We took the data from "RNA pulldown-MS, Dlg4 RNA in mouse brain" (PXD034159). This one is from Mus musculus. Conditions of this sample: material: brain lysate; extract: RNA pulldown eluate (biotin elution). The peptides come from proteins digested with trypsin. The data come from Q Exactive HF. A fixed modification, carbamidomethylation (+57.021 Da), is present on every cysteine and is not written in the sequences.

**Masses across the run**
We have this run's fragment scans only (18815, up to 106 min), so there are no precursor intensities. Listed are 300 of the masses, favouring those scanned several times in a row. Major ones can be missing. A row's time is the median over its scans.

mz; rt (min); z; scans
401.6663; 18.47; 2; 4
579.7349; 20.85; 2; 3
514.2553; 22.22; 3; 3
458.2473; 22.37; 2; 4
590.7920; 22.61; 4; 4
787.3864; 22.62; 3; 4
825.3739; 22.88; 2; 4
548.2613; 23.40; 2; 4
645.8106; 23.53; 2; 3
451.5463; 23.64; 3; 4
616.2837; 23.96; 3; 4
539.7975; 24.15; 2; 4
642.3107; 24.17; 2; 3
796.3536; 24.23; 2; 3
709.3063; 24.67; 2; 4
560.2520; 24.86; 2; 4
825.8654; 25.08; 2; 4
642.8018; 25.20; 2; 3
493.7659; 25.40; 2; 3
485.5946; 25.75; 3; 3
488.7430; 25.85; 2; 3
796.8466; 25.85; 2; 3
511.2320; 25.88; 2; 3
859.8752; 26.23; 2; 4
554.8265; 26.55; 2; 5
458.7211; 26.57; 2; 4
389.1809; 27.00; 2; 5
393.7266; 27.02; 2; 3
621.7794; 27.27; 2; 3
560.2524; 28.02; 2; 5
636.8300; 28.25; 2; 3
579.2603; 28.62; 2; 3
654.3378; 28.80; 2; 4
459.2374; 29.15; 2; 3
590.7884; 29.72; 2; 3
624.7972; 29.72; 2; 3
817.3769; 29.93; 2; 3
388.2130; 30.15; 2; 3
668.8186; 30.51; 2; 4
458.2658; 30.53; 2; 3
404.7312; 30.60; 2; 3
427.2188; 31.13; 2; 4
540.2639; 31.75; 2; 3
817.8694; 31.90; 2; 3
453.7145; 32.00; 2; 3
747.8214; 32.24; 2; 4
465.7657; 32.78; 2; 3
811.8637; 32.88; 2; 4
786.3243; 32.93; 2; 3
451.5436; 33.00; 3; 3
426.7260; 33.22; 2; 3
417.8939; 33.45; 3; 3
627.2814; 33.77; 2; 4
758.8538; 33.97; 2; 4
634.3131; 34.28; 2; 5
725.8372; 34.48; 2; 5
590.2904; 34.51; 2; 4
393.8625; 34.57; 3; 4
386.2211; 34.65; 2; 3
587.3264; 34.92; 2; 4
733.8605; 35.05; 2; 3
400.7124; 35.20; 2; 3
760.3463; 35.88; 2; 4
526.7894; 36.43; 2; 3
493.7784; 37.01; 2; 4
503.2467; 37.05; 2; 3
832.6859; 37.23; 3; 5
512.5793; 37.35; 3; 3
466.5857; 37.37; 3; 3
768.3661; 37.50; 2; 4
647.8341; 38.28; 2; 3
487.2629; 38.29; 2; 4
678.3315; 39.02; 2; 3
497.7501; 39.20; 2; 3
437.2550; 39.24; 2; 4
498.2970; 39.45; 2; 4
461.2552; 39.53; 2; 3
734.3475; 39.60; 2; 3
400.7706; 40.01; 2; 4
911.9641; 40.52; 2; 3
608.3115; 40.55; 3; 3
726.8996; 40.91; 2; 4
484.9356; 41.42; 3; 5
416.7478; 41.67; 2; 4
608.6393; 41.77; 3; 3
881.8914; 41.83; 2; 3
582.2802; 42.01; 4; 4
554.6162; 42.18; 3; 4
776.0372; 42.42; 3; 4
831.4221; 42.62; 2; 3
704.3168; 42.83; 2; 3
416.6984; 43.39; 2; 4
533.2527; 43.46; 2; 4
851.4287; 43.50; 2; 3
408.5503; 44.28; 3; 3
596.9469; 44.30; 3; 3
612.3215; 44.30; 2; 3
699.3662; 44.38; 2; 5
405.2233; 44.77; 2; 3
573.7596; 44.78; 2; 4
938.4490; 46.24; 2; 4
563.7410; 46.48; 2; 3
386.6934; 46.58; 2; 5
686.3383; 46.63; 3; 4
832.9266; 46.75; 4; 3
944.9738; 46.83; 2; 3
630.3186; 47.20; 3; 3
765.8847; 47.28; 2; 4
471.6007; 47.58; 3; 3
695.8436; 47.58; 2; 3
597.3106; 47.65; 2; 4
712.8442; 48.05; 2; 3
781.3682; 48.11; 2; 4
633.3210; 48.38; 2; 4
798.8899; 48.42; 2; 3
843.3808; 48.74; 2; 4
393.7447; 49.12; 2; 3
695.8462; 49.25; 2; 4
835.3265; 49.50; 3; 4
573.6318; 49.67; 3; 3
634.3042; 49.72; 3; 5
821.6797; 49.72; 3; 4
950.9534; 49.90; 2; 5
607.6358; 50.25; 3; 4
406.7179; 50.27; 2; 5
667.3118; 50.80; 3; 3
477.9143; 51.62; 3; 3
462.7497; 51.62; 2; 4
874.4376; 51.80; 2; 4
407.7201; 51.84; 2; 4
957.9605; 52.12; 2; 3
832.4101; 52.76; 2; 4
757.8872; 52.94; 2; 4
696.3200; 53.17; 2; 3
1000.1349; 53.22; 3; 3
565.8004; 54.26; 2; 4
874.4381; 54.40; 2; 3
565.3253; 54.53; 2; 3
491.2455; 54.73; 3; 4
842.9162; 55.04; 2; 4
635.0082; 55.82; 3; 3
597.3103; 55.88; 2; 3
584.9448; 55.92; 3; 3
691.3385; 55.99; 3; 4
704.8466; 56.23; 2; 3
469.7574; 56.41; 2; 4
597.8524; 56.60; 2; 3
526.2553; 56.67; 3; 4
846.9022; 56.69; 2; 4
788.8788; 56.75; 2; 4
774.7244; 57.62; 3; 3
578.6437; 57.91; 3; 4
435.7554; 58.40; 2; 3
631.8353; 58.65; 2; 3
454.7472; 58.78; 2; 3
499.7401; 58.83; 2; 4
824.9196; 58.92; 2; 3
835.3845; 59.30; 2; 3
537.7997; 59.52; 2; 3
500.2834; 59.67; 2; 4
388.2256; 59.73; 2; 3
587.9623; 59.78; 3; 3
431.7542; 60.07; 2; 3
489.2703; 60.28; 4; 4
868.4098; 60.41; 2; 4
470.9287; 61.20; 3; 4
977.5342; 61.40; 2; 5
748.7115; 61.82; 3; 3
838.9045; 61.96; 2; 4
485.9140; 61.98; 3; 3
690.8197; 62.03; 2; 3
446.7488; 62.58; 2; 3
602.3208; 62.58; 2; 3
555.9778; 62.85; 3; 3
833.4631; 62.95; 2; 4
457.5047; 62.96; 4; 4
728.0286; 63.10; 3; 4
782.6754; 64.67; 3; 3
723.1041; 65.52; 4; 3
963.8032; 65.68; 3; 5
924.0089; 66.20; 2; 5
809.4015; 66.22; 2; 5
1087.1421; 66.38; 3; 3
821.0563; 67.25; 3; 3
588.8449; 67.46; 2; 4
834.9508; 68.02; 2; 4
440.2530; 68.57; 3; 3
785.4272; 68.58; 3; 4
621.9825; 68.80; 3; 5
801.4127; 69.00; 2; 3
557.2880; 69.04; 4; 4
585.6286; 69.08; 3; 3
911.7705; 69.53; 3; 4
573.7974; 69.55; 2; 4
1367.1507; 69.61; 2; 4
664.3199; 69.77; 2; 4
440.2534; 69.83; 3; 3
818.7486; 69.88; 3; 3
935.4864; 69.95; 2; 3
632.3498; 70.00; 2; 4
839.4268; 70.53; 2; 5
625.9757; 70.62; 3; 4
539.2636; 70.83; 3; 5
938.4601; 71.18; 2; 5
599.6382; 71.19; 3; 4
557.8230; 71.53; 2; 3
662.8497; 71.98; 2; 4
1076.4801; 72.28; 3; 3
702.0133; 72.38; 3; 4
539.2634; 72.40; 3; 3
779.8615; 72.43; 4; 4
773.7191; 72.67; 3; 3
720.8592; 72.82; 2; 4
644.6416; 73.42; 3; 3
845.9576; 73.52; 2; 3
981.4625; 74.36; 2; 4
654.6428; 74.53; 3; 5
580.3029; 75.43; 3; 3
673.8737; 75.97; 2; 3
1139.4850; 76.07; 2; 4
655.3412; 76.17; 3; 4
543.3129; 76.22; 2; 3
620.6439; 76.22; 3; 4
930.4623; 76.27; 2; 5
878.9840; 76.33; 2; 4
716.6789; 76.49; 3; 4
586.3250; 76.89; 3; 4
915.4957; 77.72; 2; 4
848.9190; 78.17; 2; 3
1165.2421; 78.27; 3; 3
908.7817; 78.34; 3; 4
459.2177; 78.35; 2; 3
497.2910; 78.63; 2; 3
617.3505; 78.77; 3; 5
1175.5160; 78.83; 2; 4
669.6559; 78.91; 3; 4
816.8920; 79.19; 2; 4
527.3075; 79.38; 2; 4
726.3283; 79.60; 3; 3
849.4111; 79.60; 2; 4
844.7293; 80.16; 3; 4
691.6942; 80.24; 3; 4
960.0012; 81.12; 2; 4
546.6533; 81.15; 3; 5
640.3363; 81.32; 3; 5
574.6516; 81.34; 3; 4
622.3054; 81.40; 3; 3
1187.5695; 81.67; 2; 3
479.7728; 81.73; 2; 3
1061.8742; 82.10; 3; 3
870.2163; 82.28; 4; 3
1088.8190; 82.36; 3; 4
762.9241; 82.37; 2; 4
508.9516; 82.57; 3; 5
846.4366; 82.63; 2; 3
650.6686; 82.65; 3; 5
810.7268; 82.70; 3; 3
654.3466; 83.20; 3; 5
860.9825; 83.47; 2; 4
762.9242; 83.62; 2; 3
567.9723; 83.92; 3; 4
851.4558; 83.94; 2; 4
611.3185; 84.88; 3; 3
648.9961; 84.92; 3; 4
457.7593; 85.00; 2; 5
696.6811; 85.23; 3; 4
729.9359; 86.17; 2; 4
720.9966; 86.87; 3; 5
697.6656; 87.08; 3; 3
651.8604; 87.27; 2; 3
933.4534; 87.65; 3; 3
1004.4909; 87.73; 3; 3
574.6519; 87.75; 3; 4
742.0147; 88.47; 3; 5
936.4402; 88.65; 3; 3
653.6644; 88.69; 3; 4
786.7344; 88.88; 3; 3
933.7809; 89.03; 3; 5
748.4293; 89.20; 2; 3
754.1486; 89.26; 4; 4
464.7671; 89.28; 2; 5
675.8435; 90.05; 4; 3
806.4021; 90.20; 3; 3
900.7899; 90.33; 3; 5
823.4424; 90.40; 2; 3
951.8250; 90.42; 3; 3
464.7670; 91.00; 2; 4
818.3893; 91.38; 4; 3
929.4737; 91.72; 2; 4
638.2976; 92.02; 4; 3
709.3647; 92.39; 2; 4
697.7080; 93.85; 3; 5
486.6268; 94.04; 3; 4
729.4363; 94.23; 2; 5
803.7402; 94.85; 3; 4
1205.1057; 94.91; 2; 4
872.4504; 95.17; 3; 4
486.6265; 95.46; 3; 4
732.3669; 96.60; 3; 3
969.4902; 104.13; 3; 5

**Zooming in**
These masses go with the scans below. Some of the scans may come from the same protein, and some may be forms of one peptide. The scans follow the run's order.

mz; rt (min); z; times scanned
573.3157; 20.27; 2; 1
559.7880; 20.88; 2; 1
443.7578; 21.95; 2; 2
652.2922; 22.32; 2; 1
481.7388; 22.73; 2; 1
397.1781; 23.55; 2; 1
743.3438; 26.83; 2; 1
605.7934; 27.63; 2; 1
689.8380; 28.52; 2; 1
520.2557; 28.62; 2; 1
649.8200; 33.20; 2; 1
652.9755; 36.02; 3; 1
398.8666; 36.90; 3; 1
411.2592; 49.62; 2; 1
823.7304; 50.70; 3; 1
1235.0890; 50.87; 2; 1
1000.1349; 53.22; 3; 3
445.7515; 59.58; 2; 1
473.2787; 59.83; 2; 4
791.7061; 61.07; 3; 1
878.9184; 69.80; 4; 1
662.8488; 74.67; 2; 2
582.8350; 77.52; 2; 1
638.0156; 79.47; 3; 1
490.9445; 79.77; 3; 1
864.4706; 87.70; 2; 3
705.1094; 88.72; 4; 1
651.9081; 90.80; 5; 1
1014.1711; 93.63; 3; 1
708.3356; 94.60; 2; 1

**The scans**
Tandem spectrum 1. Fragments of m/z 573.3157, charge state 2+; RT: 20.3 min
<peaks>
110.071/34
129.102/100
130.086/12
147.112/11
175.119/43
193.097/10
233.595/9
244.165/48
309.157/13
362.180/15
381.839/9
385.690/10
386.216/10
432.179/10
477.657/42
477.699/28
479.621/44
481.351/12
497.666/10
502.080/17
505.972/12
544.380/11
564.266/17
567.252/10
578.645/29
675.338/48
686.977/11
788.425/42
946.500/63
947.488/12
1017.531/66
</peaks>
Call: KAGTITSTPNR (prob. 99%)
Fragment annotation:
<peaks>
110.071/34 "none"
129.102/100 "none"
130.086/12 "none"
147.112/11 "none"
175.119/43 "y1"
193.097/10 "none"
233.595/9 "none"
244.165/48 "none"
309.157/13 "none"
362.180/15 "none"
381.839/9 "none"
385.690/10 "none"
386.216/10 "y3"
432.179/10 "none"
477.657/42 "none"
477.699/28 "none"
479.621/44 "none"
481.351/12 "none"
497.666/10 "none"
502.080/17 "none"
505.972/12 "none"
544.380/11 "none"
564.266/17 "none"
567.252/10 "none"
578.645/29 "none"
675.338/48 "y6"
686.977/11 "none"
788.425/42 "y7"
946.500/63 "y9"
947.488/12 "none"
1017.531/66 "y10"
</peaks>

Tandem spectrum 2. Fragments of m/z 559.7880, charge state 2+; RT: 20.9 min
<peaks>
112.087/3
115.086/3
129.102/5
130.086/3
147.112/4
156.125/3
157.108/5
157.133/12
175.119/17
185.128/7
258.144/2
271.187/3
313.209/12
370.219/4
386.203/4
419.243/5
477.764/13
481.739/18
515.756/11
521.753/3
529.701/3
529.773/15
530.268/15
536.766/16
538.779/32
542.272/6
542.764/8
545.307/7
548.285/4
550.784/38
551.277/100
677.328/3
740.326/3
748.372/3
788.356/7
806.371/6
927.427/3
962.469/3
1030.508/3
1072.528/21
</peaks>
Call: RREEEMIR (prob. 99%)
Fragment annotation:
<peaks>
112.087/3 "immonium R-NH3"
115.086/3 "none"
129.102/5 "none"
130.086/3 "none"
147.112/4 "none"
156.125/3 "none"
157.108/5 "y1-H2O"
157.133/12 "none"
175.119/17 "y1"
185.128/7 "none"
258.144/2 "none"
271.187/3 "none"
313.209/12 "b2"
370.219/4 "none"
386.203/4 "none"
419.243/5 "y3"
477.764/13 "none"
481.739/18 "y7^2+"
515.756/11 "none"
521.753/3 "none"
529.701/3 "none"
529.773/15 "none"
530.268/15 "none"
536.766/16 "none"
538.779/32 "none"
542.272/6 "none"
542.764/8 "none"
545.307/7 "none"
548.285/4 "y4"
550.784/38 "p-H2O^2+"
551.277/100 "p-NH3^2+"
677.328/3 "y5"
740.326/3 "none"
748.372/3 "none"
788.356/7 "y6-H2O"
806.371/6 "y6"
927.427/3 "b7-NH3"
962.469/3 "y7"
1030.508/3 "none"
1072.528/21 "none"
</peaks>

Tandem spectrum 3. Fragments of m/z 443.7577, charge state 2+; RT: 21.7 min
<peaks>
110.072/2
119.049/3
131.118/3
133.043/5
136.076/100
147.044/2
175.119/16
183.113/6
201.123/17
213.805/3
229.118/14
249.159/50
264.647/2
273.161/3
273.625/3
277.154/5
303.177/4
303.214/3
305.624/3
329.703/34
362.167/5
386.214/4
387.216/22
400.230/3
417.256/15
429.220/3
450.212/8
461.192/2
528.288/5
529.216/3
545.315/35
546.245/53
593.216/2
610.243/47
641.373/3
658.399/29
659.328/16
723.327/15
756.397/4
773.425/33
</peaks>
Call: LDIQNKR (prob. 99%)
Fragment annotation:
<peaks>
110.072/2 "none"
119.049/3 "none"
131.118/3 "none"
133.043/5 "none"
136.076/100 "none"
147.044/2 "none"
175.119/16 "y1"
183.113/6 "none"
201.123/17 "a2"
213.805/3 "none"
229.118/14 "b2"
249.159/50 "none"
264.647/2 "y4-NH3^2+"
273.161/3 "y4^2+"
273.625/3 "none"
277.154/5 "none"
303.177/4 "none"
303.214/3 "y2"
305.624/3 "none"
329.703/34 "y5^2+"
362.167/5 "none"
386.214/4 "none"
387.216/22 "y6^2+"
400.230/3 "y3-NH3"
417.256/15 "y3"
429.220/3 "none"
450.212/8 "none"
461.192/2 "none"
528.288/5 "y4-NH3"
529.216/3 "none"
545.315/35 "y4"
546.245/53 "none"
593.216/2 "none"
610.243/47 "none"
641.373/3 "y5-NH3"
658.399/29 "y5"
659.328/16 "none"
723.327/15 "none"
756.397/4 "y6-NH3"
773.425/33 "y6"
</peaks>

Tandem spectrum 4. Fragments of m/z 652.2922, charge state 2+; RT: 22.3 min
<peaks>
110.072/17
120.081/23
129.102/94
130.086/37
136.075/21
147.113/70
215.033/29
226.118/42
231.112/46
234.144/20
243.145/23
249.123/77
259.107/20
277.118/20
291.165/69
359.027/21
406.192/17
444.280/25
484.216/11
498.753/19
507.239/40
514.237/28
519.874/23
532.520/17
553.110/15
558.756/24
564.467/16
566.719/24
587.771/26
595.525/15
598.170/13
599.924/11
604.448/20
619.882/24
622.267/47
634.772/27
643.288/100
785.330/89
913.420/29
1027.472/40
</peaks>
Call: EFNKYDTDGSK (prob. 99%)
Fragment annotation:
<peaks>
110.072/17 "none"
120.081/23 "immonium F"
129.102/94 "y1-H2O"
130.086/37 "y1-NH3"
136.075/21 "immonium Y"
147.113/70 "y1"
215.033/29 "none"
226.118/42 "none"
231.112/46 "none"
234.144/20 "y2"
243.145/23 "NK internal"
249.123/77 "a2"
259.107/20 "b2-H2O"
277.118/20 "b2"
291.165/69 "y3"
359.027/21 "none"
406.192/17 "y4"
444.280/25 "none"
484.216/11 "none"
498.753/19 "none"
507.239/40 "y5"
514.237/28 "y9^2+"
519.874/23 "none"
532.520/17 "none"
553.110/15 "none"
558.756/24 "none"
564.467/16 "none"
566.719/24 "none"
587.771/26 "y10^2+"
595.525/15 "none"
598.170/13 "none"
599.924/11 "none"
604.448/20 "none"
619.882/24 "none"
622.267/47 "y6"
634.772/27 "none"
643.288/100 "p-H2O^2+"
785.330/89 "y7"
913.420/29 "y8"
1027.472/40 "y9"
</peaks>

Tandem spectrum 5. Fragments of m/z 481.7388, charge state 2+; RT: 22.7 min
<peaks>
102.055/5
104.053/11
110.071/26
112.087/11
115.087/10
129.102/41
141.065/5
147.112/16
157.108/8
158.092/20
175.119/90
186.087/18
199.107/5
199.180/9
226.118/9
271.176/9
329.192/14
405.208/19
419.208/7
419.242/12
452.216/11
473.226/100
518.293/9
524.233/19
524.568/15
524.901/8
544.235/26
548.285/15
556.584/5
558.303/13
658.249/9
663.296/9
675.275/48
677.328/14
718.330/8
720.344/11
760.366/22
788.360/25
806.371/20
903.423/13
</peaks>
Relative to scan 2, this peptide measures about 156.10 Da lighter. Recurring here: scan 2's y1, y3, y4, y5 and y6.
Call: REEEMIR (prob. 99%)
Fragment annotation:
<peaks>
102.055/5 "immonium E"
104.053/11 "immonium M"
110.071/26 "none"
112.087/11 "immonium R-NH3"
115.087/10 "none"
129.102/41 "none"
141.065/5 "none"
147.112/16 "none"
157.108/8 "y1-H2O"
158.092/20 "y1-NH3"
175.119/90 "y1"
186.087/18 "none"
199.107/5 "none"
199.180/9 "none"
226.118/9 "none"
271.176/9 "y2-NH3"
329.192/14 "none"
405.208/19 "none"
419.208/7 "none"
419.242/12 "y3"
452.216/11 "none"
473.226/100 "p-NH3^2+"
518.293/9 "none"
524.233/19 "none"
524.568/15 "none"
524.901/8 "none"
544.235/26 "b4"
548.285/15 "y4"
556.584/5 "none"
558.303/13 "none"
658.249/9 "b5-NH3"
663.296/9 "none"
675.275/48 "b5"
677.328/14 "y5"
718.330/8 "none"
720.344/11 "none"
760.366/22 "a6"
788.360/25 "b6"
806.371/20 "y6"
903.423/13 "none"
</peaks>

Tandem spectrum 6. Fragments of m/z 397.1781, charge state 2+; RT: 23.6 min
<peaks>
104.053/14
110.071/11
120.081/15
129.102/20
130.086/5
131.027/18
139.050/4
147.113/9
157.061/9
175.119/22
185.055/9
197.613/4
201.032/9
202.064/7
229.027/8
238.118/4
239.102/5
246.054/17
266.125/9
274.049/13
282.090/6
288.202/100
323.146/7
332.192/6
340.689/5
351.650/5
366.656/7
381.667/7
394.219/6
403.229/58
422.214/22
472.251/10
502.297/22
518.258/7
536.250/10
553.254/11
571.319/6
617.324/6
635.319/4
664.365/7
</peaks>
Call: GAM[+15.9949]DVER (prob. 55%)
Fragment annotation:
<peaks>
104.053/14 "immonium M"
110.071/11 "none"
120.081/15 "none"
129.102/20 "none"
130.086/5 "none"
131.027/18 "none"
139.050/4 "none"
147.113/9 "none"
157.061/9 "none"
175.119/22 "y1"
185.055/9 "none"
197.613/4 "none"
201.032/9 "none"
202.064/7 "none"
229.027/8 "none"
238.118/4 "none"
239.102/5 "none"
246.054/17 "none"
266.125/9 "none"
274.049/13 "none"
282.090/6 "none"
288.202/100 "none"
323.146/7 "none"
332.192/6 "none"
340.689/5 "none"
351.650/5 "none"
366.656/7 "none"
381.667/7 "none"
394.219/6 "none"
403.229/58 "y3"
422.214/22 "none"
472.251/10 "none"
502.297/22 "none"
518.258/7 "y4"
536.250/10 "none"
553.254/11 "none"
571.319/6 "none"
617.324/6 "none"
635.319/4 "none"
664.365/7 "none"
</peaks>

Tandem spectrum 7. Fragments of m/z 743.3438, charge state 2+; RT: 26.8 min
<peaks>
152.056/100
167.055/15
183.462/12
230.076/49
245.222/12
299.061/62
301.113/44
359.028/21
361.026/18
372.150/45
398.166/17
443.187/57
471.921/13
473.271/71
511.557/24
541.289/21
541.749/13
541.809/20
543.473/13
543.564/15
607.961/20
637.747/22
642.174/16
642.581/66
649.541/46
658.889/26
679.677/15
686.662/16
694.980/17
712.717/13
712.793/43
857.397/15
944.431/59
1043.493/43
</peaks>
Call: DGGAAAVSDPGDPTQK (prob. 90%)
Fragment annotation:
<peaks>
152.056/100 "none"
167.055/15 "none"
183.462/12 "none"
230.076/49 "b3"
245.222/12 "none"
299.061/62 "none"
301.113/44 "b4"
359.028/21 "none"
361.026/18 "none"
372.150/45 "b5"
398.166/17 "none"
443.187/57 "b6"
471.921/13 "none"
473.271/71 "y4"
511.557/24 "none"
541.289/21 "none"
541.749/13 "none"
541.809/20 "none"
543.473/13 "none"
543.564/15 "none"
607.961/20 "none"
637.747/22 "none"
642.174/16 "none"
642.581/66 "none"
649.541/46 "none"
658.889/26 "none"
679.677/15 "none"
686.662/16 "none"
694.980/17 "none"
712.717/13 "none"
712.793/43 "none"
857.397/15 "y8"
944.431/59 "y9"
1043.493/43 "y10"
</peaks>

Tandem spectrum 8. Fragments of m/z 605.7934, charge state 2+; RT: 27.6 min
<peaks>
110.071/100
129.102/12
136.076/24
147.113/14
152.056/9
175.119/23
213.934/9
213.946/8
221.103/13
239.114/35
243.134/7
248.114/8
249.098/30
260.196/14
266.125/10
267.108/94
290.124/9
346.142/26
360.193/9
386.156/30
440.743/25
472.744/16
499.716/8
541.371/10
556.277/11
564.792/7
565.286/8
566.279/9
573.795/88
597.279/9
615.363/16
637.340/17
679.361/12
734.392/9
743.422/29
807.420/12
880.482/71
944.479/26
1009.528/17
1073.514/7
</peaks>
Call: HEHQLMLM[+15.9949]R (prob. 50%); else HEHQLM[+15.9949]LMR (prob. 45%)
Same sequence; the site is what is uncertain.
Fragment annotation for the leading candidate:
<peaks>
110.071/100 "immonium H"
129.102/12 "none"
136.076/24 "none"
147.113/14 "none"
152.056/9 "none"
175.119/23 "y1"
213.934/9 "none"
213.946/8 "none"
221.103/13 "none"
239.114/35 "a2"
243.134/7 "none"
248.114/8 "none"
249.098/30 "b2-H2O"
260.196/14 "none"
266.125/10 "HQ internal"
267.108/94 "b2"
290.124/9 "none"
346.142/26 "none"
360.193/9 "none"
386.156/30 "b3-H2O"
440.743/25 "y7-CH4SO^2+"
472.744/16 "y7^2+"
499.716/8 "none"
541.371/10 "none"
556.277/11 "none"
564.792/7 "none"
565.286/8 "none"
566.279/9 "y4"
573.795/88 "p-CH4SO^2+"
597.279/9 "p-NH3^2+"
615.363/16 "y5-CH4SO"
637.340/17 "none"
679.361/12 "y5"
734.392/9 "none"
743.422/29 "y6-CH4SO"
807.420/12 "y6"
880.482/71 "y7-CH4SO"
944.479/26 "y7"
1009.528/17 "y8-CH4SO"
1073.514/7 "y8"
</peaks>

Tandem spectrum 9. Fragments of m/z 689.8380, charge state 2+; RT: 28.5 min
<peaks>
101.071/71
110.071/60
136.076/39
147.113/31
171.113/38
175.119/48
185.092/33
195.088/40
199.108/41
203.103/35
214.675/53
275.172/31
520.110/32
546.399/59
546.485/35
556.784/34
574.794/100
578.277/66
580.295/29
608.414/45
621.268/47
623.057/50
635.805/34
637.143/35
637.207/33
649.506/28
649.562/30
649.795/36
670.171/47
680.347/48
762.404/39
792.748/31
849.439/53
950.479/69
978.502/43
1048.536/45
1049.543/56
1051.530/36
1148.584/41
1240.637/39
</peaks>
Call: ETPTTSAITSDQK (prob. 99%)
Fragment annotation:
<peaks>
101.071/71 "immonium Q"
110.071/60 "none"
136.076/39 "none"
147.113/31 "y1"
171.113/38 "none"
175.119/48 "none"
185.092/33 "none"
195.088/40 "none"
199.108/41 "none"
203.103/35 "a2"
214.675/53 "none"
275.172/31 "y2"
520.110/32 "none"
546.399/59 "none"
546.485/35 "none"
556.784/34 "none"
574.794/100 "y11^2+"
578.277/66 "y5"
580.295/29 "none"
608.414/45 "none"
621.268/47 "none"
623.057/50 "none"
635.805/34 "none"
637.143/35 "none"
637.207/33 "none"
649.506/28 "none"
649.562/30 "none"
649.795/36 "none"
670.171/47 "none"
680.347/48 "none"
762.404/39 "y7"
792.748/31 "none"
849.439/53 "y8"
950.479/69 "y9"
978.502/43 "none"
1048.536/45 "none"
1049.543/56 "none"
1051.530/36 "y10"
1148.584/41 "y11"
1240.637/39 "none"
</peaks>

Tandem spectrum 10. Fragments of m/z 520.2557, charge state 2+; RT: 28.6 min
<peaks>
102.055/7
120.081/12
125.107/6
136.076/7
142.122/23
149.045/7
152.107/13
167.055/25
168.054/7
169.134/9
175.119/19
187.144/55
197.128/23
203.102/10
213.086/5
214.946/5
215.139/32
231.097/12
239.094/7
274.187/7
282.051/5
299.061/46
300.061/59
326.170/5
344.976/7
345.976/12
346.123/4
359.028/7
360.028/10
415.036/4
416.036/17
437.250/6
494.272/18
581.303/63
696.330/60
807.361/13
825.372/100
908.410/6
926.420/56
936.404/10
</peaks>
Call: LTEDSGYVR (prob. 99%)
Fragment annotation:
<peaks>
102.055/7 "immonium E"
120.081/12 "none"
125.107/6 "none"
136.076/7 "immonium Y"
142.122/23 "none"
149.045/7 "none"
152.107/13 "none"
167.055/25 "none"
168.054/7 "none"
169.134/9 "none"
175.119/19 "y1"
187.144/55 "a2"
197.128/23 "b2-H2O"
203.102/10 "TE-CO internal"
213.086/5 "TE-H2O internal"
214.946/5 "none"
215.139/32 "b2"
231.097/12 "TE internal"
239.094/7 "none"
274.187/7 "y2"
282.051/5 "none"
299.061/46 "none"
300.061/59 "none"
326.170/5 "b3-H2O"
344.976/7 "none"
345.976/12 "none"
346.123/4 "TED internal"
359.028/7 "none"
360.028/10 "none"
415.036/4 "none"
416.036/17 "none"
437.250/6 "y3"
494.272/18 "y4"
581.303/63 "y5"
696.330/60 "y6"
807.361/13 "y7-H2O"
825.372/100 "y7"
908.410/6 "y8-H2O"
926.420/56 "y8"
936.404/10 "none"
</peaks>

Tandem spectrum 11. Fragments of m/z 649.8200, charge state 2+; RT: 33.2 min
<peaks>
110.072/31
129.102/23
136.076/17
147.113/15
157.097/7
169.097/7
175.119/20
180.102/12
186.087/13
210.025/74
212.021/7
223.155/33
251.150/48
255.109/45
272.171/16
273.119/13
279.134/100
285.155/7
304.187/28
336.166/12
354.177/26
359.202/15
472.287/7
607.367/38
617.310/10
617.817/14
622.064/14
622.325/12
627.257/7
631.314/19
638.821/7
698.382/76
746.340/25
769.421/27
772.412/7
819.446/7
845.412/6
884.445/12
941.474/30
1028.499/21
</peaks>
Call: VGNSGDAPELSPR (prob. 99%)
Fragment annotation:
<peaks>
110.072/31 "none"
129.102/23 "a2"
136.076/17 "none"
147.113/15 "none"
157.097/7 "b2"
169.097/7 "none"
175.119/20 "y1"
180.102/12 "none"
186.087/13 "none"
210.025/74 "none"
212.021/7 "none"
223.155/33 "none"
251.150/48 "none"
255.109/45 "none"
272.171/16 "y2"
273.119/13 "none"
279.134/100 "none"
285.155/7 "none"
304.187/28 "none"
336.166/12 "none"
354.177/26 "none"
359.202/15 "y3"
472.287/7 "y4"
607.367/38 "none"
617.310/10 "none"
617.817/14 "none"
622.064/14 "none"
622.325/12 "none"
627.257/7 "none"
631.314/19 "none"
638.821/7 "none"
698.382/76 "y6"
746.340/25 "none"
769.421/27 "y7"
772.412/7 "none"
819.446/7 "none"
845.412/6 "none"
884.445/12 "y8"
941.474/30 "y9"
1028.499/21 "y10"
</peaks>

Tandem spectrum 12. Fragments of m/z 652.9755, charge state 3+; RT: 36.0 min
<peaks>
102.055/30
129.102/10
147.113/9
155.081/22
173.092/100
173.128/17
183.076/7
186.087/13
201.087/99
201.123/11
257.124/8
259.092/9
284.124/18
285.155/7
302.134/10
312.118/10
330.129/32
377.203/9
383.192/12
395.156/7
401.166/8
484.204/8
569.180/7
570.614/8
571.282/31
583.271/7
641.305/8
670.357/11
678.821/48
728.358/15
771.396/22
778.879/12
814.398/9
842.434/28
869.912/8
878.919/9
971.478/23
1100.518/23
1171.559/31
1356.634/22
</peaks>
Call: AEEATVGQAEEATVGHTEK (prob. 99%)
Fragment annotation:
<peaks>
102.055/30 "immonium E"
129.102/10 "y1-H2O"
147.113/9 "y1"
155.081/22 "none"
173.092/100 "a2"
173.128/17 "TV-CO internal"
183.076/7 "b2-H2O"
186.087/13 "GQ internal"
201.087/99 "b2"
201.123/11 "TV internal"
257.124/8 "GQA internal"
259.092/9 "EE internal"
284.124/18 "none"
285.155/7 "VGQ internal"
302.134/10 "a3"
312.118/10 "b3-H2O"
330.129/32 "b3"
377.203/9 "y3"
383.192/12 "none"
395.156/7 "none"
401.166/8 "b4"
484.204/8 "b5-H2O"
569.180/7 "none"
570.614/8 "none"
571.282/31 "y5"
583.271/7 "b6-H2O"
641.305/8 "y12-H2O^2+"
670.357/11 "y6"
678.821/48 "y13^2+"
728.358/15 "y14^2+"
771.396/22 "y7"
778.879/12 "y15^2+"
814.398/9 "y16^2+"
842.434/28 "y8"
869.912/8 "y17-H2O^2+"
878.919/9 "y17^2+"
971.478/23 "y9"
1100.518/23 "y10"
1171.559/31 "y11"
1356.634/22 "y13"
</peaks>

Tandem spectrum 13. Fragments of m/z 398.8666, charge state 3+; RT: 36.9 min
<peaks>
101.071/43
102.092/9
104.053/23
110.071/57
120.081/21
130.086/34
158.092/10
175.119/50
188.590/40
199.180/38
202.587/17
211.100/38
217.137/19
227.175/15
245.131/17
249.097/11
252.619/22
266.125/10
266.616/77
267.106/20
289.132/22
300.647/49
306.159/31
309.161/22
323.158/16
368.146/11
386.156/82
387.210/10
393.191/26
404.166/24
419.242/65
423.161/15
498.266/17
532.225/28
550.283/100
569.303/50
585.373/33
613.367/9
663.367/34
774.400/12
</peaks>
Call: HEHQLMLMR (prob. 99%)
Fragment annotation:
<peaks>
101.071/43 "immonium Q"
102.092/9 "none"
104.053/23 "immonium M"
110.071/57 "immonium H"
120.081/21 "none"
130.086/34 "none"
158.092/10 "y1-NH3"
175.119/50 "y1"
188.590/40 "none"
199.180/38 "none"
202.587/17 "b3^2+"
211.100/38 "none"
217.137/19 "LM-CO internal"
227.175/15 "none"
245.131/17 "LM internal"
249.097/11 "b2-H2O"
252.619/22 "none"
266.125/10 "HQ internal"
266.616/77 "b4^2+"
267.106/20 "b2"
289.132/22 "y2-NH3"
300.647/49 "none"
306.159/31 "y2"
309.161/22 "none"
323.158/16 "b5^2+"
368.146/11 "none"
386.156/82 "b3-H2O"
387.210/10 "none"
393.191/26 "p-NH3^3+"
404.166/24 "b3"
419.242/65 "y3"
423.161/15 "none"
498.266/17 "none"
532.225/28 "b4"
550.283/100 "y4"
569.303/50 "none"
585.373/33 "none"
613.367/9 "none"
663.367/34 "y5"
774.400/12 "y6-NH3"
</peaks>

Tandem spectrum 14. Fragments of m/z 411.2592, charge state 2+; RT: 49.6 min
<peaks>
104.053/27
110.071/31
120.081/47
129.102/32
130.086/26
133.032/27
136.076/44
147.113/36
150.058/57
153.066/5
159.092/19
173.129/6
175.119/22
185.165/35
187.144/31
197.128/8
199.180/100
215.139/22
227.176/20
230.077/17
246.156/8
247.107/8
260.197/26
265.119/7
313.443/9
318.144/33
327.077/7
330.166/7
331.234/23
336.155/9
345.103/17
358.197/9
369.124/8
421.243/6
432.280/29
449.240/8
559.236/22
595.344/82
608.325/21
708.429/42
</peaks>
Call: LLYTALK (prob. 99%)
Fragment annotation:
<peaks>
104.053/27 "none"
110.071/31 "none"
120.081/47 "none"
129.102/32 "y1-H2O"
130.086/26 "y1-NH3"
133.032/27 "none"
136.076/44 "immonium Y"
147.113/36 "y1"
150.058/57 "none"
153.066/5 "none"
159.092/19 "none"
173.129/6 "none"
175.119/22 "none"
185.165/35 "none"
187.144/31 "none"
197.128/8 "none"
199.180/100 "a2"
215.139/22 "none"
227.176/20 "b2"
230.077/17 "none"
246.156/8 "none"
247.107/8 "YT-H2O internal"
260.197/26 "y2"
265.119/7 "YT internal"
313.443/9 "none"
318.144/33 "YTA-H2O internal"
327.077/7 "none"
330.166/7 "none"
331.234/23 "y3"
336.155/9 "YTA internal"
345.103/17 "none"
358.197/9 "none"
369.124/8 "none"
421.243/6 "none"
432.280/29 "y4"
449.240/8 "LYTA internal"
559.236/22 "none"
595.344/82 "y5"
608.325/21 "none"
708.429/42 "y6"
</peaks>

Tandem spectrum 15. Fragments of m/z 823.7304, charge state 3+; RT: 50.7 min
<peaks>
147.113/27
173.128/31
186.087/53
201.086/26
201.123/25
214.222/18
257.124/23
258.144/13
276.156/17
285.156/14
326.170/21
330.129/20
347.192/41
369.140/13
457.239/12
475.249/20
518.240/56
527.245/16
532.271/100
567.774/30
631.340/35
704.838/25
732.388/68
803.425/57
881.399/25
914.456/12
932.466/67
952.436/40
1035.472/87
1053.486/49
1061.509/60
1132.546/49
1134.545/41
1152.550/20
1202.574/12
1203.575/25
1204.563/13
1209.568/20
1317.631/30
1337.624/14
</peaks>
Call: VTVDHAEEATVGQAEEATVGQAEK (prob. 99%)
Fragment annotation:
<peaks>
147.113/27 "y1"
173.128/31 "a2"
186.087/53 "GQ internal"
201.086/26 "AE internal"
201.123/25 "b2"
214.222/18 "none"
257.124/23 "GQA internal"
258.144/13 "y2-H2O"
276.156/17 "y2"
285.156/14 "VGQ internal"
326.170/21 "none"
330.129/20 "AEE internal"
347.192/41 "y3"
369.140/13 "none"
457.239/12 "y4-H2O"
475.249/20 "y4"
518.240/56 "b10-H2O^2+"
527.245/16 "b10^2+"
532.271/100 "y5"
567.774/30 "b11-H2O^2+"
631.340/35 "y6"
704.838/25 "b14^2+"
732.388/68 "y7"
803.425/57 "y8"
881.399/25 "b8"
914.456/12 "y9-H2O"
932.466/67 "y9"
952.436/40 "b9"
1035.472/87 "b10-H2O"
1053.486/49 "b10"
1061.509/60 "y10"
1132.546/49 "y11"
1134.545/41 "b11-H2O"
1152.550/20 "b11"
1202.574/12 "none"
1203.575/25 "none"
1204.563/13 "none"
1209.568/20 "b12"
1317.631/30 "y13"
1337.624/14 "b13"
</peaks>

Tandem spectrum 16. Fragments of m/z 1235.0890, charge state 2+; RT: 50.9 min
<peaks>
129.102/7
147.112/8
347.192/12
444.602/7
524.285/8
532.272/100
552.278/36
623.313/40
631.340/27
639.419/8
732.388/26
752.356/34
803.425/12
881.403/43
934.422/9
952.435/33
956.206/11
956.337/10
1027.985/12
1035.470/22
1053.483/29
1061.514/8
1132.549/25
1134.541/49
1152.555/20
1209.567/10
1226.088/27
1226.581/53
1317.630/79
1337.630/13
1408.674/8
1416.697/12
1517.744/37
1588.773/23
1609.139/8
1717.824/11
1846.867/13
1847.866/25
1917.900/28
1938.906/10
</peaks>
The same neutral mass as scan 15, in a different charge state and at about the same time. Shared peaks include that scan's y3, y5, y6, y7, y8, y10, y11 and y13.
Call: VTVDHAEEATVGQAEEATVGQAEK (prob. 99%)
Fragment annotation:
<peaks>
129.102/7 "y1-H2O"
147.112/8 "y1"
347.192/12 "y3"
444.602/7 "none"
524.285/8 "a5"
532.272/100 "y5"
552.278/36 "b5"
623.313/40 "b6"
631.340/27 "y6"
639.419/8 "none"
732.388/26 "y7"
752.356/34 "b7"
803.425/12 "y8"
881.403/43 "b8"
934.422/9 "b9-H2O"
952.435/33 "b9"
956.206/11 "none"
956.337/10 "none"
1027.985/12 "y20^2+"
1035.470/22 "b10-H2O"
1053.483/29 "b10"
1061.514/8 "y10"
1132.549/25 "y11"
1134.541/49 "b11-H2O"
1152.555/20 "b11"
1209.567/10 "b12"
1226.088/27 "p-H2O^2+"
1226.581/53 "p-NH3^2+"
1317.630/79 "y13"
1337.630/13 "b13"
1408.674/8 "b14"
1416.697/12 "y14"
1517.744/37 "y15"
1588.773/23 "y16"
1609.139/8 "none"
1717.824/11 "y17"
1846.867/13 "y18"
1847.866/25 "y18 M+1"
1917.900/28 "y19"
1938.906/10 "none"
</peaks>

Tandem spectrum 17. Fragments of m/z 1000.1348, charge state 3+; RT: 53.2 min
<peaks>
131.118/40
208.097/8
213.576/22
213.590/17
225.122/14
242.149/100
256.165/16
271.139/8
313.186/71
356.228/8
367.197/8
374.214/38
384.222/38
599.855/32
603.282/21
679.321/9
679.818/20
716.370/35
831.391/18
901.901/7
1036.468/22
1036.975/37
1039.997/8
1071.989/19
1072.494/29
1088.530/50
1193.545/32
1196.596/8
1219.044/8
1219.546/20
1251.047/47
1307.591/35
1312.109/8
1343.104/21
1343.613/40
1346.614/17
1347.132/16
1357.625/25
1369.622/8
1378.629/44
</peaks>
Call: unassigned

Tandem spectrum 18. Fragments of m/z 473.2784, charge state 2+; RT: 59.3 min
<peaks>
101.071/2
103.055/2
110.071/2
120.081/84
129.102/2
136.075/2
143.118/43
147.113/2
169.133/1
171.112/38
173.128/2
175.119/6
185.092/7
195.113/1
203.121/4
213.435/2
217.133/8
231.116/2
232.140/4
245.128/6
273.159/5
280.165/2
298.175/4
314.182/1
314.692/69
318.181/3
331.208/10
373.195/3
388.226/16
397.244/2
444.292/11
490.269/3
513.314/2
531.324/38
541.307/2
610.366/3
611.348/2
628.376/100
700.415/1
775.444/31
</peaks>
Call: unassigned

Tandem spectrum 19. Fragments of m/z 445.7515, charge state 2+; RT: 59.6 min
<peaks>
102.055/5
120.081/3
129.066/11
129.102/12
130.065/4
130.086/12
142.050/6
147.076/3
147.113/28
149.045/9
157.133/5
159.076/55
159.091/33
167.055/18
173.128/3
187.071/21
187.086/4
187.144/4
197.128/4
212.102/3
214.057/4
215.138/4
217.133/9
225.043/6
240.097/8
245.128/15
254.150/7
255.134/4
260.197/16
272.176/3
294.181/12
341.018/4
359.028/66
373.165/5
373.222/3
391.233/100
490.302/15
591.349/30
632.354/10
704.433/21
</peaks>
Call: N[+0.9840]AITVPFK (prob. 98%)
Fragment annotation:
<peaks>
102.055/5 "none"
120.081/3 "immonium F"
129.066/11 "none"
129.102/12 "y1-H2O"
130.065/4 "none"
130.086/12 "y1-NH3"
142.050/6 "none"
147.076/3 "none"
147.113/28 "y1"
149.045/9 "none"
157.133/5 "none"
159.076/55 "a2"
159.091/33 "none"
167.055/18 "none"
173.128/3 "none"
187.071/21 "b2"
187.086/4 "none"
187.144/4 "IT-CO internal"
197.128/4 "VP internal"
212.102/3 "none"
214.057/4 "none"
215.138/4 "IT internal"
217.133/9 "PF-CO internal"
225.043/6 "none"
240.097/8 "none"
245.128/15 "PF internal"
254.150/7 "none"
255.134/4 "none"
260.197/16 "none"
272.176/3 "none"
294.181/12 "y2"
341.018/4 "none"
359.028/66 "none"
373.165/5 "none"
373.222/3 "y3-H2O"
391.233/100 "y3"
490.302/15 "y4"
591.349/30 "y5"
632.354/10 "none"
704.433/21 "y6"
</peaks>

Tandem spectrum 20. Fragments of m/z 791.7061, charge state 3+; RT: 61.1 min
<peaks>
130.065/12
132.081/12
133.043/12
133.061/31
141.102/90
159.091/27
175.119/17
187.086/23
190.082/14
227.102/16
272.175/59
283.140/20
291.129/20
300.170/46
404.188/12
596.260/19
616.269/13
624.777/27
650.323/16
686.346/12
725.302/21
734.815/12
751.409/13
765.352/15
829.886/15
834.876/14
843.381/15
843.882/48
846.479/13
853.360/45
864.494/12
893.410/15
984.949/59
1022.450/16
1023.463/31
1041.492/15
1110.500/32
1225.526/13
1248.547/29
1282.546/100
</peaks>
Call: ALGAHLTSICTPEEQDFVNDR (prob. 90%)
Fragment annotation:
<peaks>
130.065/12 "none"
132.081/12 "none"
133.043/12 "immonium C(cam)"
133.061/31 "none"
141.102/90 "none"
159.091/27 "none"
175.119/17 "y1"
187.086/23 "none"
190.082/14 "none"
227.102/16 "none"
272.175/59 "none"
283.140/20 "none"
291.129/20 "none"
300.170/46 "none"
404.188/12 "y3"
596.260/19 "none"
616.269/13 "y10-NH3^2+"
624.777/27 "y10^2+"
650.323/16 "y5"
686.346/12 "none"
725.302/21 "none"
734.815/12 "none"
751.409/13 "b8"
765.352/15 "y6"
829.886/15 "none"
834.876/14 "none"
843.381/15 "none"
843.882/48 "none"
846.479/13 "b9-H2O"
853.360/45 "none"
864.494/12 "b9"
893.410/15 "y7"
984.949/59 "none"
1022.450/16 "y8"
1023.463/31 "none"
1041.492/15 "none"
1110.500/32 "none"
1225.526/13 "none"
1248.547/29 "y10"
1282.546/100 "none"
</peaks>

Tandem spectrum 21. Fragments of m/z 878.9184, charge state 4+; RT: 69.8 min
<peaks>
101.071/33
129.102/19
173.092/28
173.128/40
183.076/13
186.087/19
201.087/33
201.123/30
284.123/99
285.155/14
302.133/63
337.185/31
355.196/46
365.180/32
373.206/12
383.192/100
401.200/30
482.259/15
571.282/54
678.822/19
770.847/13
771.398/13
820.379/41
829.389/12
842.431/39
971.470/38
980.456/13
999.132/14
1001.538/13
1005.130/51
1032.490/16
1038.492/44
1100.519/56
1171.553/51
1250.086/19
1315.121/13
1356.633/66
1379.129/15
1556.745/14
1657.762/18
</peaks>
Compared with scan 12, the neutral mass is about 1555.74 Da heavier. The peaks in common include scan 12's y5, y7, y8, y9, y10, y11, y13 and y13^2+.
Call: EATVVGQAEEATVDRAEEATVGQAEEATVGHTEK (prob. 90%)
Fragment annotation:
<peaks>
101.071/33 "immonium Q"
129.102/19 "y1-H2O"
173.092/28 "a2"
173.128/40 "TV-CO internal"
183.076/13 "b2-H2O"
186.087/19 "GQ internal"
201.087/33 "b2"
201.123/30 "TV internal"
284.123/99 "b3-H2O"
285.155/14 "VGQ internal"
302.133/63 "b3"
337.185/31 "none"
355.196/46 "none"
365.180/32 "none"
373.206/12 "a4"
383.192/100 "b4-H2O"
401.200/30 "b4"
482.259/15 "b5-H2O"
571.282/54 "y5"
678.822/19 "y13^2+"
770.847/13 "none"
771.398/13 "y7"
820.379/41 "none"
829.389/12 "none"
842.431/39 "y8"
971.470/38 "y9"
980.456/13 "none"
999.132/14 "none"
1001.538/13 "none"
1005.130/51 "y29^3+"
1032.490/16 "none"
1038.492/44 "none"
1100.519/56 "y10"
1171.553/51 "y11"
1250.086/19 "y24^2+"
1315.121/13 "none"
1356.633/66 "y13"
1379.129/15 "y26^2+"
1556.745/14 "b15"
1657.762/18 "none"
</peaks>

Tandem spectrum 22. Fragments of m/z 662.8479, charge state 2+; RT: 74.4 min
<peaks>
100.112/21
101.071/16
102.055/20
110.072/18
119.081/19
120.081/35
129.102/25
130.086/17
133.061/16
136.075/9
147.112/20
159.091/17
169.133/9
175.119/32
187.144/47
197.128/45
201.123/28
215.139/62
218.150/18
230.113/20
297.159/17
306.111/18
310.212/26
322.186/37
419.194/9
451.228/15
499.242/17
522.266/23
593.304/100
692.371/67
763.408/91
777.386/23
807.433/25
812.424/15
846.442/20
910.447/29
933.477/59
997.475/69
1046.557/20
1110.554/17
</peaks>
Call: LTLSM[+15.9949]AVAAEFR (prob. 99%)
Fragment annotation:
<peaks>
100.112/21 "none"
101.071/16 "none"
102.055/20 "immonium E"
110.072/18 "none"
119.081/19 "none"
120.081/35 "immonium F"
129.102/25 "none"
130.086/17 "none"
133.061/16 "none"
136.075/9 "none"
147.112/20 "none"
159.091/17 "none"
169.133/9 "none"
175.119/32 "y1"
187.144/47 "a2"
197.128/45 "b2-H2O"
201.123/28 "LS internal"
215.139/62 "b2"
218.150/18 "none"
230.113/20 "none"
297.159/17 "none"
306.111/18 "SM[+15.9949]A internal"
310.212/26 "b3-H2O"
322.186/37 "y2"
419.194/9 "LSM[+15.9949]A internal"
451.228/15 "y3"
499.242/17 "y9^2+"
522.266/23 "y4"
593.304/100 "y5"
692.371/67 "y6"
763.408/91 "y7"
777.386/23 "none"
807.433/25 "none"
812.424/15 "none"
846.442/20 "y8-CH4SO"
910.447/29 "y8"
933.477/59 "y9-CH4SO"
997.475/69 "y9"
1046.557/20 "y10-CH4SO"
1110.554/17 "y10"
</peaks>

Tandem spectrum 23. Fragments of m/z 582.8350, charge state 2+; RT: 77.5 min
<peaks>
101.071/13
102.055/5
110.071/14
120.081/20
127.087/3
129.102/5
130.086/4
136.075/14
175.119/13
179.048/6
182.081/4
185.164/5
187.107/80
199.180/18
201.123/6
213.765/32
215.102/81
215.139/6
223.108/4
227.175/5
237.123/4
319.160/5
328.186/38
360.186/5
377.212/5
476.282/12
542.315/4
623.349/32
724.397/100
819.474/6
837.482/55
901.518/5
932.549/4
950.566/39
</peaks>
Call: DVLLTFVTTR (prob. 99%)
Fragment annotation:
<peaks>
101.071/13 "none"
102.055/5 "none"
110.071/14 "none"
120.081/20 "immonium F"
127.087/3 "none"
129.102/5 "none"
130.086/4 "none"
136.075/14 "none"
175.119/13 "y1"
179.048/6 "none"
182.081/4 "none"
185.164/5 "none"
187.107/80 "a2"
199.180/18 "LL-CO internal"
201.123/6 "VT internal"
213.765/32 "none"
215.102/81 "b2"
215.139/6 "LT internal"
223.108/4 "none"
227.175/5 "LL internal"
237.123/4 "none"
319.160/5 "none"
328.186/38 "b3"
360.186/5 "y3-NH3"
377.212/5 "y3"
476.282/12 "y4"
542.315/4 "b5"
623.349/32 "y5"
724.397/100 "y6"
819.474/6 "y7-H2O"
837.482/55 "y7"
901.518/5 "none"
932.549/4 "y8-H2O"
950.566/39 "y8"
</peaks>

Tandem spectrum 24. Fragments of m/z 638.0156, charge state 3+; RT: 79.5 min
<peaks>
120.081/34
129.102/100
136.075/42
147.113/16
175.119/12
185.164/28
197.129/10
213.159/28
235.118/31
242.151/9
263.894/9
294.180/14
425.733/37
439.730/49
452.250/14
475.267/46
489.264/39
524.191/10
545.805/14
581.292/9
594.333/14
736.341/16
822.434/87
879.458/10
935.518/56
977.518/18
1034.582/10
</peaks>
Call: KIPHECLVIGALESAFK (prob. 90%)
Fragment annotation:
<peaks>
120.081/34 "immonium F"
129.102/100 "y1-H2O"
136.075/42 "none"
147.113/16 "y1"
175.119/12 "none"
185.164/28 "LV-CO internal"
197.129/10 "none"
213.159/28 "LV internal"
235.118/31 "PH internal"
242.151/9 "IGA internal"
263.894/9 "none"
294.180/14 "y2"
425.733/37 "none"
439.730/49 "b7^2+"
452.250/14 "y4"
475.267/46 "none"
489.264/39 "b8^2+"
524.191/10 "PHEC internal"
545.805/14 "b9^2+"
581.292/9 "y5"
594.333/14 "none"
736.341/16 "PHECLV internal"
822.434/87 "y8"
879.458/10 "none"
935.518/56 "y9"
977.518/18 "b8"
1034.582/10 "y10"
</peaks>

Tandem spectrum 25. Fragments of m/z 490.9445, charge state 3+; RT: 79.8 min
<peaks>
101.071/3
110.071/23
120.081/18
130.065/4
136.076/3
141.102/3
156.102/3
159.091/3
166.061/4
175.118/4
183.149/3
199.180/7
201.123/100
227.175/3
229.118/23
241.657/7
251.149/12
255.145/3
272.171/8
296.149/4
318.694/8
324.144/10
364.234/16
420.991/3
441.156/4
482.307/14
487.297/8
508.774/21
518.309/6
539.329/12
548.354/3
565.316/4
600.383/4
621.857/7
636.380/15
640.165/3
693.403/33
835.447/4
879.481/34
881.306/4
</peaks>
Call: DLLLHWGPGPLPR (prob. 99%)
Fragment annotation:
<peaks>
101.071/3 "none"
110.071/23 "immonium H"
120.081/18 "none"
130.065/4 "none"
136.076/3 "none"
141.102/3 "none"
156.102/3 "none"
159.091/3 "immonium W"
166.061/4 "none"
175.118/4 "y1"
183.149/3 "none"
199.180/7 "LL-CO internal"
201.123/100 "a2"
227.175/3 "LL internal"
229.118/23 "b2"
241.657/7 "y4^2+"
251.149/12 "LH internal"
255.145/3 "y2-NH3"
272.171/8 "y2"
296.149/4 "HW-CO internal"
318.694/8 "y6^2+"
324.144/10 "HW internal"
364.234/16 "LLH internal"
420.991/3 "none"
441.156/4 "none"
482.307/14 "y4"
487.297/8 "none"
508.774/21 "y9^2+"
518.309/6 "none"
539.329/12 "y5"
548.354/3 "none"
565.316/4 "y10^2+"
600.383/4 "none"
621.857/7 "y11^2+"
636.380/15 "y6"
640.165/3 "none"
693.403/33 "y7"
835.447/4 "b7"
879.481/34 "y8"
881.306/4 "none"
</peaks>

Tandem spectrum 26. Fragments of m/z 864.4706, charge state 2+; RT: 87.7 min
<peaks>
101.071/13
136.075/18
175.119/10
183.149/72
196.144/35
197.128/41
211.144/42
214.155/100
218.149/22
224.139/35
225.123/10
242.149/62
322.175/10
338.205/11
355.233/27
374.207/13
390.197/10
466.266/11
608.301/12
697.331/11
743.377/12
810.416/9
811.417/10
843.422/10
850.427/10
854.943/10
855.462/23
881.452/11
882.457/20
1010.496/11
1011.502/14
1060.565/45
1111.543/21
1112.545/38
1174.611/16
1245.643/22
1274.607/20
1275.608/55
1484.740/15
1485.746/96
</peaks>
Call: unassigned
A peptide near this m/z would explain some peaks: QLPIYTEAIVEMYR (2+, m/z 863.45): 175.119 y1; 242.149 b2; 697.331 y5; 810.416 y6; 881.452 y7; 1010.496 y8; 1111.543 y9; 1274.607 y10; 1484.740 y12

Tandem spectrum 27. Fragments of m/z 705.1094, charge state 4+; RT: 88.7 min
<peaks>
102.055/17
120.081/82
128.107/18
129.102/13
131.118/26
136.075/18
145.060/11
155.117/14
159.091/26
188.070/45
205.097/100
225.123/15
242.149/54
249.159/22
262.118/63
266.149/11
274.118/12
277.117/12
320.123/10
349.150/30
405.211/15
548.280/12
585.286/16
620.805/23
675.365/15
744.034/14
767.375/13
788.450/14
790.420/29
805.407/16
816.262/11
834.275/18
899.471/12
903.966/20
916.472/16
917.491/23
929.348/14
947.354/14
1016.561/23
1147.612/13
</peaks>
Call: LQYLAFM[+15.9949]QPHLLGNEFTHLEFPR (prob. 90%)
Fragment annotation:
<peaks>
102.055/17 "immonium E"
120.081/82 "immonium F"
128.107/18 "none"
129.102/13 "none"
131.118/26 "none"
136.075/18 "immonium Y"
145.060/11 "none"
155.117/14 "none"
159.091/26 "none"
188.070/45 "none"
205.097/100 "none"
225.123/15 "b2-NH3"
242.149/54 "b2"
249.159/22 "none"
262.118/63 "none"
266.149/11 "none"
274.118/12 "none"
277.117/12 "none"
320.123/10 "none"
349.150/30 "none"
405.211/15 "b3"
548.280/12 "y4"
585.286/16 "none"
620.805/23 "none"
675.365/15 "none"
744.034/14 "none"
767.375/13 "y19^3+"
788.450/14 "none"
790.420/29 "none"
805.407/16 "none"
816.262/11 "none"
834.275/18 "none"
899.471/12 "y7"
903.966/20 "y15^2+"
916.472/16 "none"
917.491/23 "none"
929.348/14 "none"
947.354/14 "none"
1016.561/23 "none"
1147.612/13 "none"
</peaks>

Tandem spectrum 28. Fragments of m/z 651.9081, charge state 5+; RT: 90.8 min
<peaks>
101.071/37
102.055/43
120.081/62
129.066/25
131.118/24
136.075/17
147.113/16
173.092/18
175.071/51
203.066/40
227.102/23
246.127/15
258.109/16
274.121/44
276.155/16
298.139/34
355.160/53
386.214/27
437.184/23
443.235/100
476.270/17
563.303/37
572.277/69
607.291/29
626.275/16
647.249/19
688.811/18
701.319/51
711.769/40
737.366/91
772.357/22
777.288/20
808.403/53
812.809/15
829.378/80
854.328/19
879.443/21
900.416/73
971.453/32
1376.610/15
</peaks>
Call: DSLGDFIEHYAQLGPSSPEQLAAGAEEGGGPR (prob. 90%)
Fragment annotation:
<peaks>
101.071/37 "immonium Q"
102.055/43 "immonium E"
120.081/62 "immonium F"
129.066/25 "AG internal"
131.118/24 "none"
136.075/17 "immonium Y"
147.113/16 "none"
173.092/18 "none"
175.071/51 "a2"
203.066/40 "b2"
227.102/23 "PE internal"
246.127/15 "none"
258.109/16 "EQ internal"
274.121/44 "none"
276.155/16 "none"
298.139/34 "b3-H2O"
355.160/53 "b4-H2O"
386.214/27 "y4"
437.184/23 "none"
443.235/100 "y5"
476.270/17 "none"
563.303/37 "none"
572.277/69 "y6"
607.291/29 "none"
626.275/16 "PSSPEQ internal"
647.249/19 "none"
688.811/18 "b12^2+"
701.319/51 "y7"
711.769/40 "none"
737.366/91 "none"
772.357/22 "y8"
777.288/20 "none"
808.403/53 "none"
812.809/15 "none"
829.378/80 "y9"
854.328/19 "none"
879.443/21 "none"
900.416/73 "y10"
971.453/32 "y11"
1376.610/15 "b12"
</peaks>

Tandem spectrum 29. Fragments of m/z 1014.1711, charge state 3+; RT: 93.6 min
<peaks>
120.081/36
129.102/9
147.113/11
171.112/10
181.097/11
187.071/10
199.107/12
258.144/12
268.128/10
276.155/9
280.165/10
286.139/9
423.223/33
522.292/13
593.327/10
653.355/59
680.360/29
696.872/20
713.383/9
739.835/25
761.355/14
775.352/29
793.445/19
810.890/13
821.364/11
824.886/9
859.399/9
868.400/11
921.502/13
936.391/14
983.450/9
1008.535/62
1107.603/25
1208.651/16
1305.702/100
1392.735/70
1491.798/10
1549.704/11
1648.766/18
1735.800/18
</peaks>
Call: FNGSTEALDKLDADAVSPTVSQLSAVFEK selected as M+1 (prob. 90%)
Fragment annotation:
<peaks>
120.081/36 "immonium F"
129.102/9 "y1-H2O"
147.113/11 "y1"
171.112/10 "AV internal"
181.097/11 "PT-H2O internal"
187.071/10 "DA internal"
199.107/12 "PT internal"
258.144/12 "y2-H2O"
268.128/10 "none"
276.155/9 "y2"
280.165/10 "none"
286.139/9 "DAV internal"
423.223/33 "y3"
522.292/13 "y4"
593.327/10 "y5"
653.355/59 "y12^2+"
680.360/29 "y6"
696.872/20 "y13^2+"
713.383/9 "none"
739.835/25 "none"
761.355/14 "none"
775.352/29 "none"
793.445/19 "y7"
810.890/13 "none"
821.364/11 "none"
824.886/9 "none"
859.399/9 "b17-NH3^2+"
868.400/11 "none"
921.502/13 "y8"
936.391/14 "none"
983.450/9 "none"
1008.535/62 "y9"
1107.603/25 "y10"
1208.651/16 "y11"
1305.702/100 "y12"
1392.735/70 "y13"
1491.798/10 "y14"
1549.704/11 "none"
1648.766/18 "none"
1735.800/18 "none"
</peaks>

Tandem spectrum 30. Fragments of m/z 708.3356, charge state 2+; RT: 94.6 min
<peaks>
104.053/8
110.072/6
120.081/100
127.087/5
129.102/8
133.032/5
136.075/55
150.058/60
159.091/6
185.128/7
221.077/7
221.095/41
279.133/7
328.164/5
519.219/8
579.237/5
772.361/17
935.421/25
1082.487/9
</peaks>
Call: [-17.0265]-QIQQMQKPETAM (prob. 90%)
Fragment annotation:
<peaks>
104.053/8 "immonium M"
110.072/6 "none"
120.081/100 "none"
127.087/5 "none"
129.102/8 "none"
133.032/5 "none"
136.075/55 "none"
150.058/60 "y1"
159.091/6 "none"
185.128/7 "none"
221.077/7 "none"
221.095/41 "y2"
279.133/7 "none"
328.164/5 "none"
519.219/8 "none"
579.237/5 "none"
772.361/17 "none"
935.421/25 "y8"
1082.487/9 "none"
</peaks>

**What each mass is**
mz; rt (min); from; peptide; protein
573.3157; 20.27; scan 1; KAGTITSTPNR; Ppm1h
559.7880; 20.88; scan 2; RREEEMIR; Pspc1
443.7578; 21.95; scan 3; LDIQNKR; Purb
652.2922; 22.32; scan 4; EFNKYDTDGSK; Actr3
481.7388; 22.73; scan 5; REEEMIR; Pspc1
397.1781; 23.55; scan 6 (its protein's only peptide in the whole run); GAM[+15.9949]DVER (uncertain); Ppp4r2, if the peptide is right (rests on one peptide)
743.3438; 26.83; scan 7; DGGAAAVSDPGDPTQK; Kifc2
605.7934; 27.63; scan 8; HEHQLMLM[+15.9949]R (site uncertain); Pspc1
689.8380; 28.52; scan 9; ETPTTSAITSDQK; Fam234b
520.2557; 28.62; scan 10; LTEDSGYVR; Akap5
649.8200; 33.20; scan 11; VGNSGDAPELSPR; Luzp1
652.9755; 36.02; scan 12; AEEATVGQAEEATVGHTEK; Akap5
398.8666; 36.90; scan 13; HEHQLMLMR; Pspc1
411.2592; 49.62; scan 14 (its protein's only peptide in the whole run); LLYTALK; Rin1 (rests on one peptide)
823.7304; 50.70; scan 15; VTVDHAEEATVGQAEEATVGQAEK; Akap5
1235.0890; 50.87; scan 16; VTVDHAEEATVGQAEEATVGQAEK; Akap5
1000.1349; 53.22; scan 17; unknown; -
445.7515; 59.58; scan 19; N[+0.9840]AITVPFK; Purb
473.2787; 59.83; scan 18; unknown; -
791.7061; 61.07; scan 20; ALGAHLTSICTPEEQDFVNDR; Bcan
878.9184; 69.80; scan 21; EATVVGQAEEATVDRAEEATVGQAEEATVGHTEK; Akap5
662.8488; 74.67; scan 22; LTLSM[+15.9949]AVAAEFR; Purb
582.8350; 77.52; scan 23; DVLLTFVTTR; Fam234b
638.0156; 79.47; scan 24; KIPHECLVIGALESAFK; Ppm1h
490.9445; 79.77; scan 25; DLLLHWGPGPLPR; Kifc2
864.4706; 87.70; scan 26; unknown; -
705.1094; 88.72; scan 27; LQYLAFM[+15.9949]QPHLLGNEFTHLEFPR; Ppm1h
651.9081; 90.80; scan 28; DSLGDFIEHYAQLGPSSPEQLAAGAEEGGGPR; Purb
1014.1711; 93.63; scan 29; FNGSTEALDKLDADAVSPTVSQLSAVFEK selected as M+1; Ppp1r9b
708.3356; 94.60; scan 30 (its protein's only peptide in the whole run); [-17.0265]-QIQQMQKPETAM; Fam81a (rests on one peptide)

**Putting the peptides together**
- Scans 1, 24 and 27: 3 peptides of Protein phosphatase 1H (Ppm1h, Q3UYC0). These scans cover residues 106-116, 233-249 and 314-336 of its 513 residues.
- Scans 2, 5, 8 and 13: 3 peptides of Paraspeckle component 1 (Pspc1, Q8R326). These scans cover residues 312-320 and 357-364 of its 523 residues.
- Scans 3, 19, 22 and 28: 4 peptides of Transcriptional regulator protein Pur-beta (Purb, O35295). These scans cover residues 51-57, 85-128 and 268-275 of its 324 residues.
- Scans 7 and 25: 2 peptides of Kinesin-like protein KIFC2 (Kifc2, O08672). These scans cover residues 19-34 and 255-267 of its 792 residues.
- Scans 9 and 23: 2 peptides of Protein FAM234B (Fam234b, Q8BYI8). These scans cover residues 164-173 and 481-493 of its 624 residues.
- Scans 10, 12, 15, 16 and 21: 4 peptides of A-kinase anchor protein 5 (Akap5, D3YVF0). These scans cover residues 138-146, 425-458 and 539-562 of its 745 residues.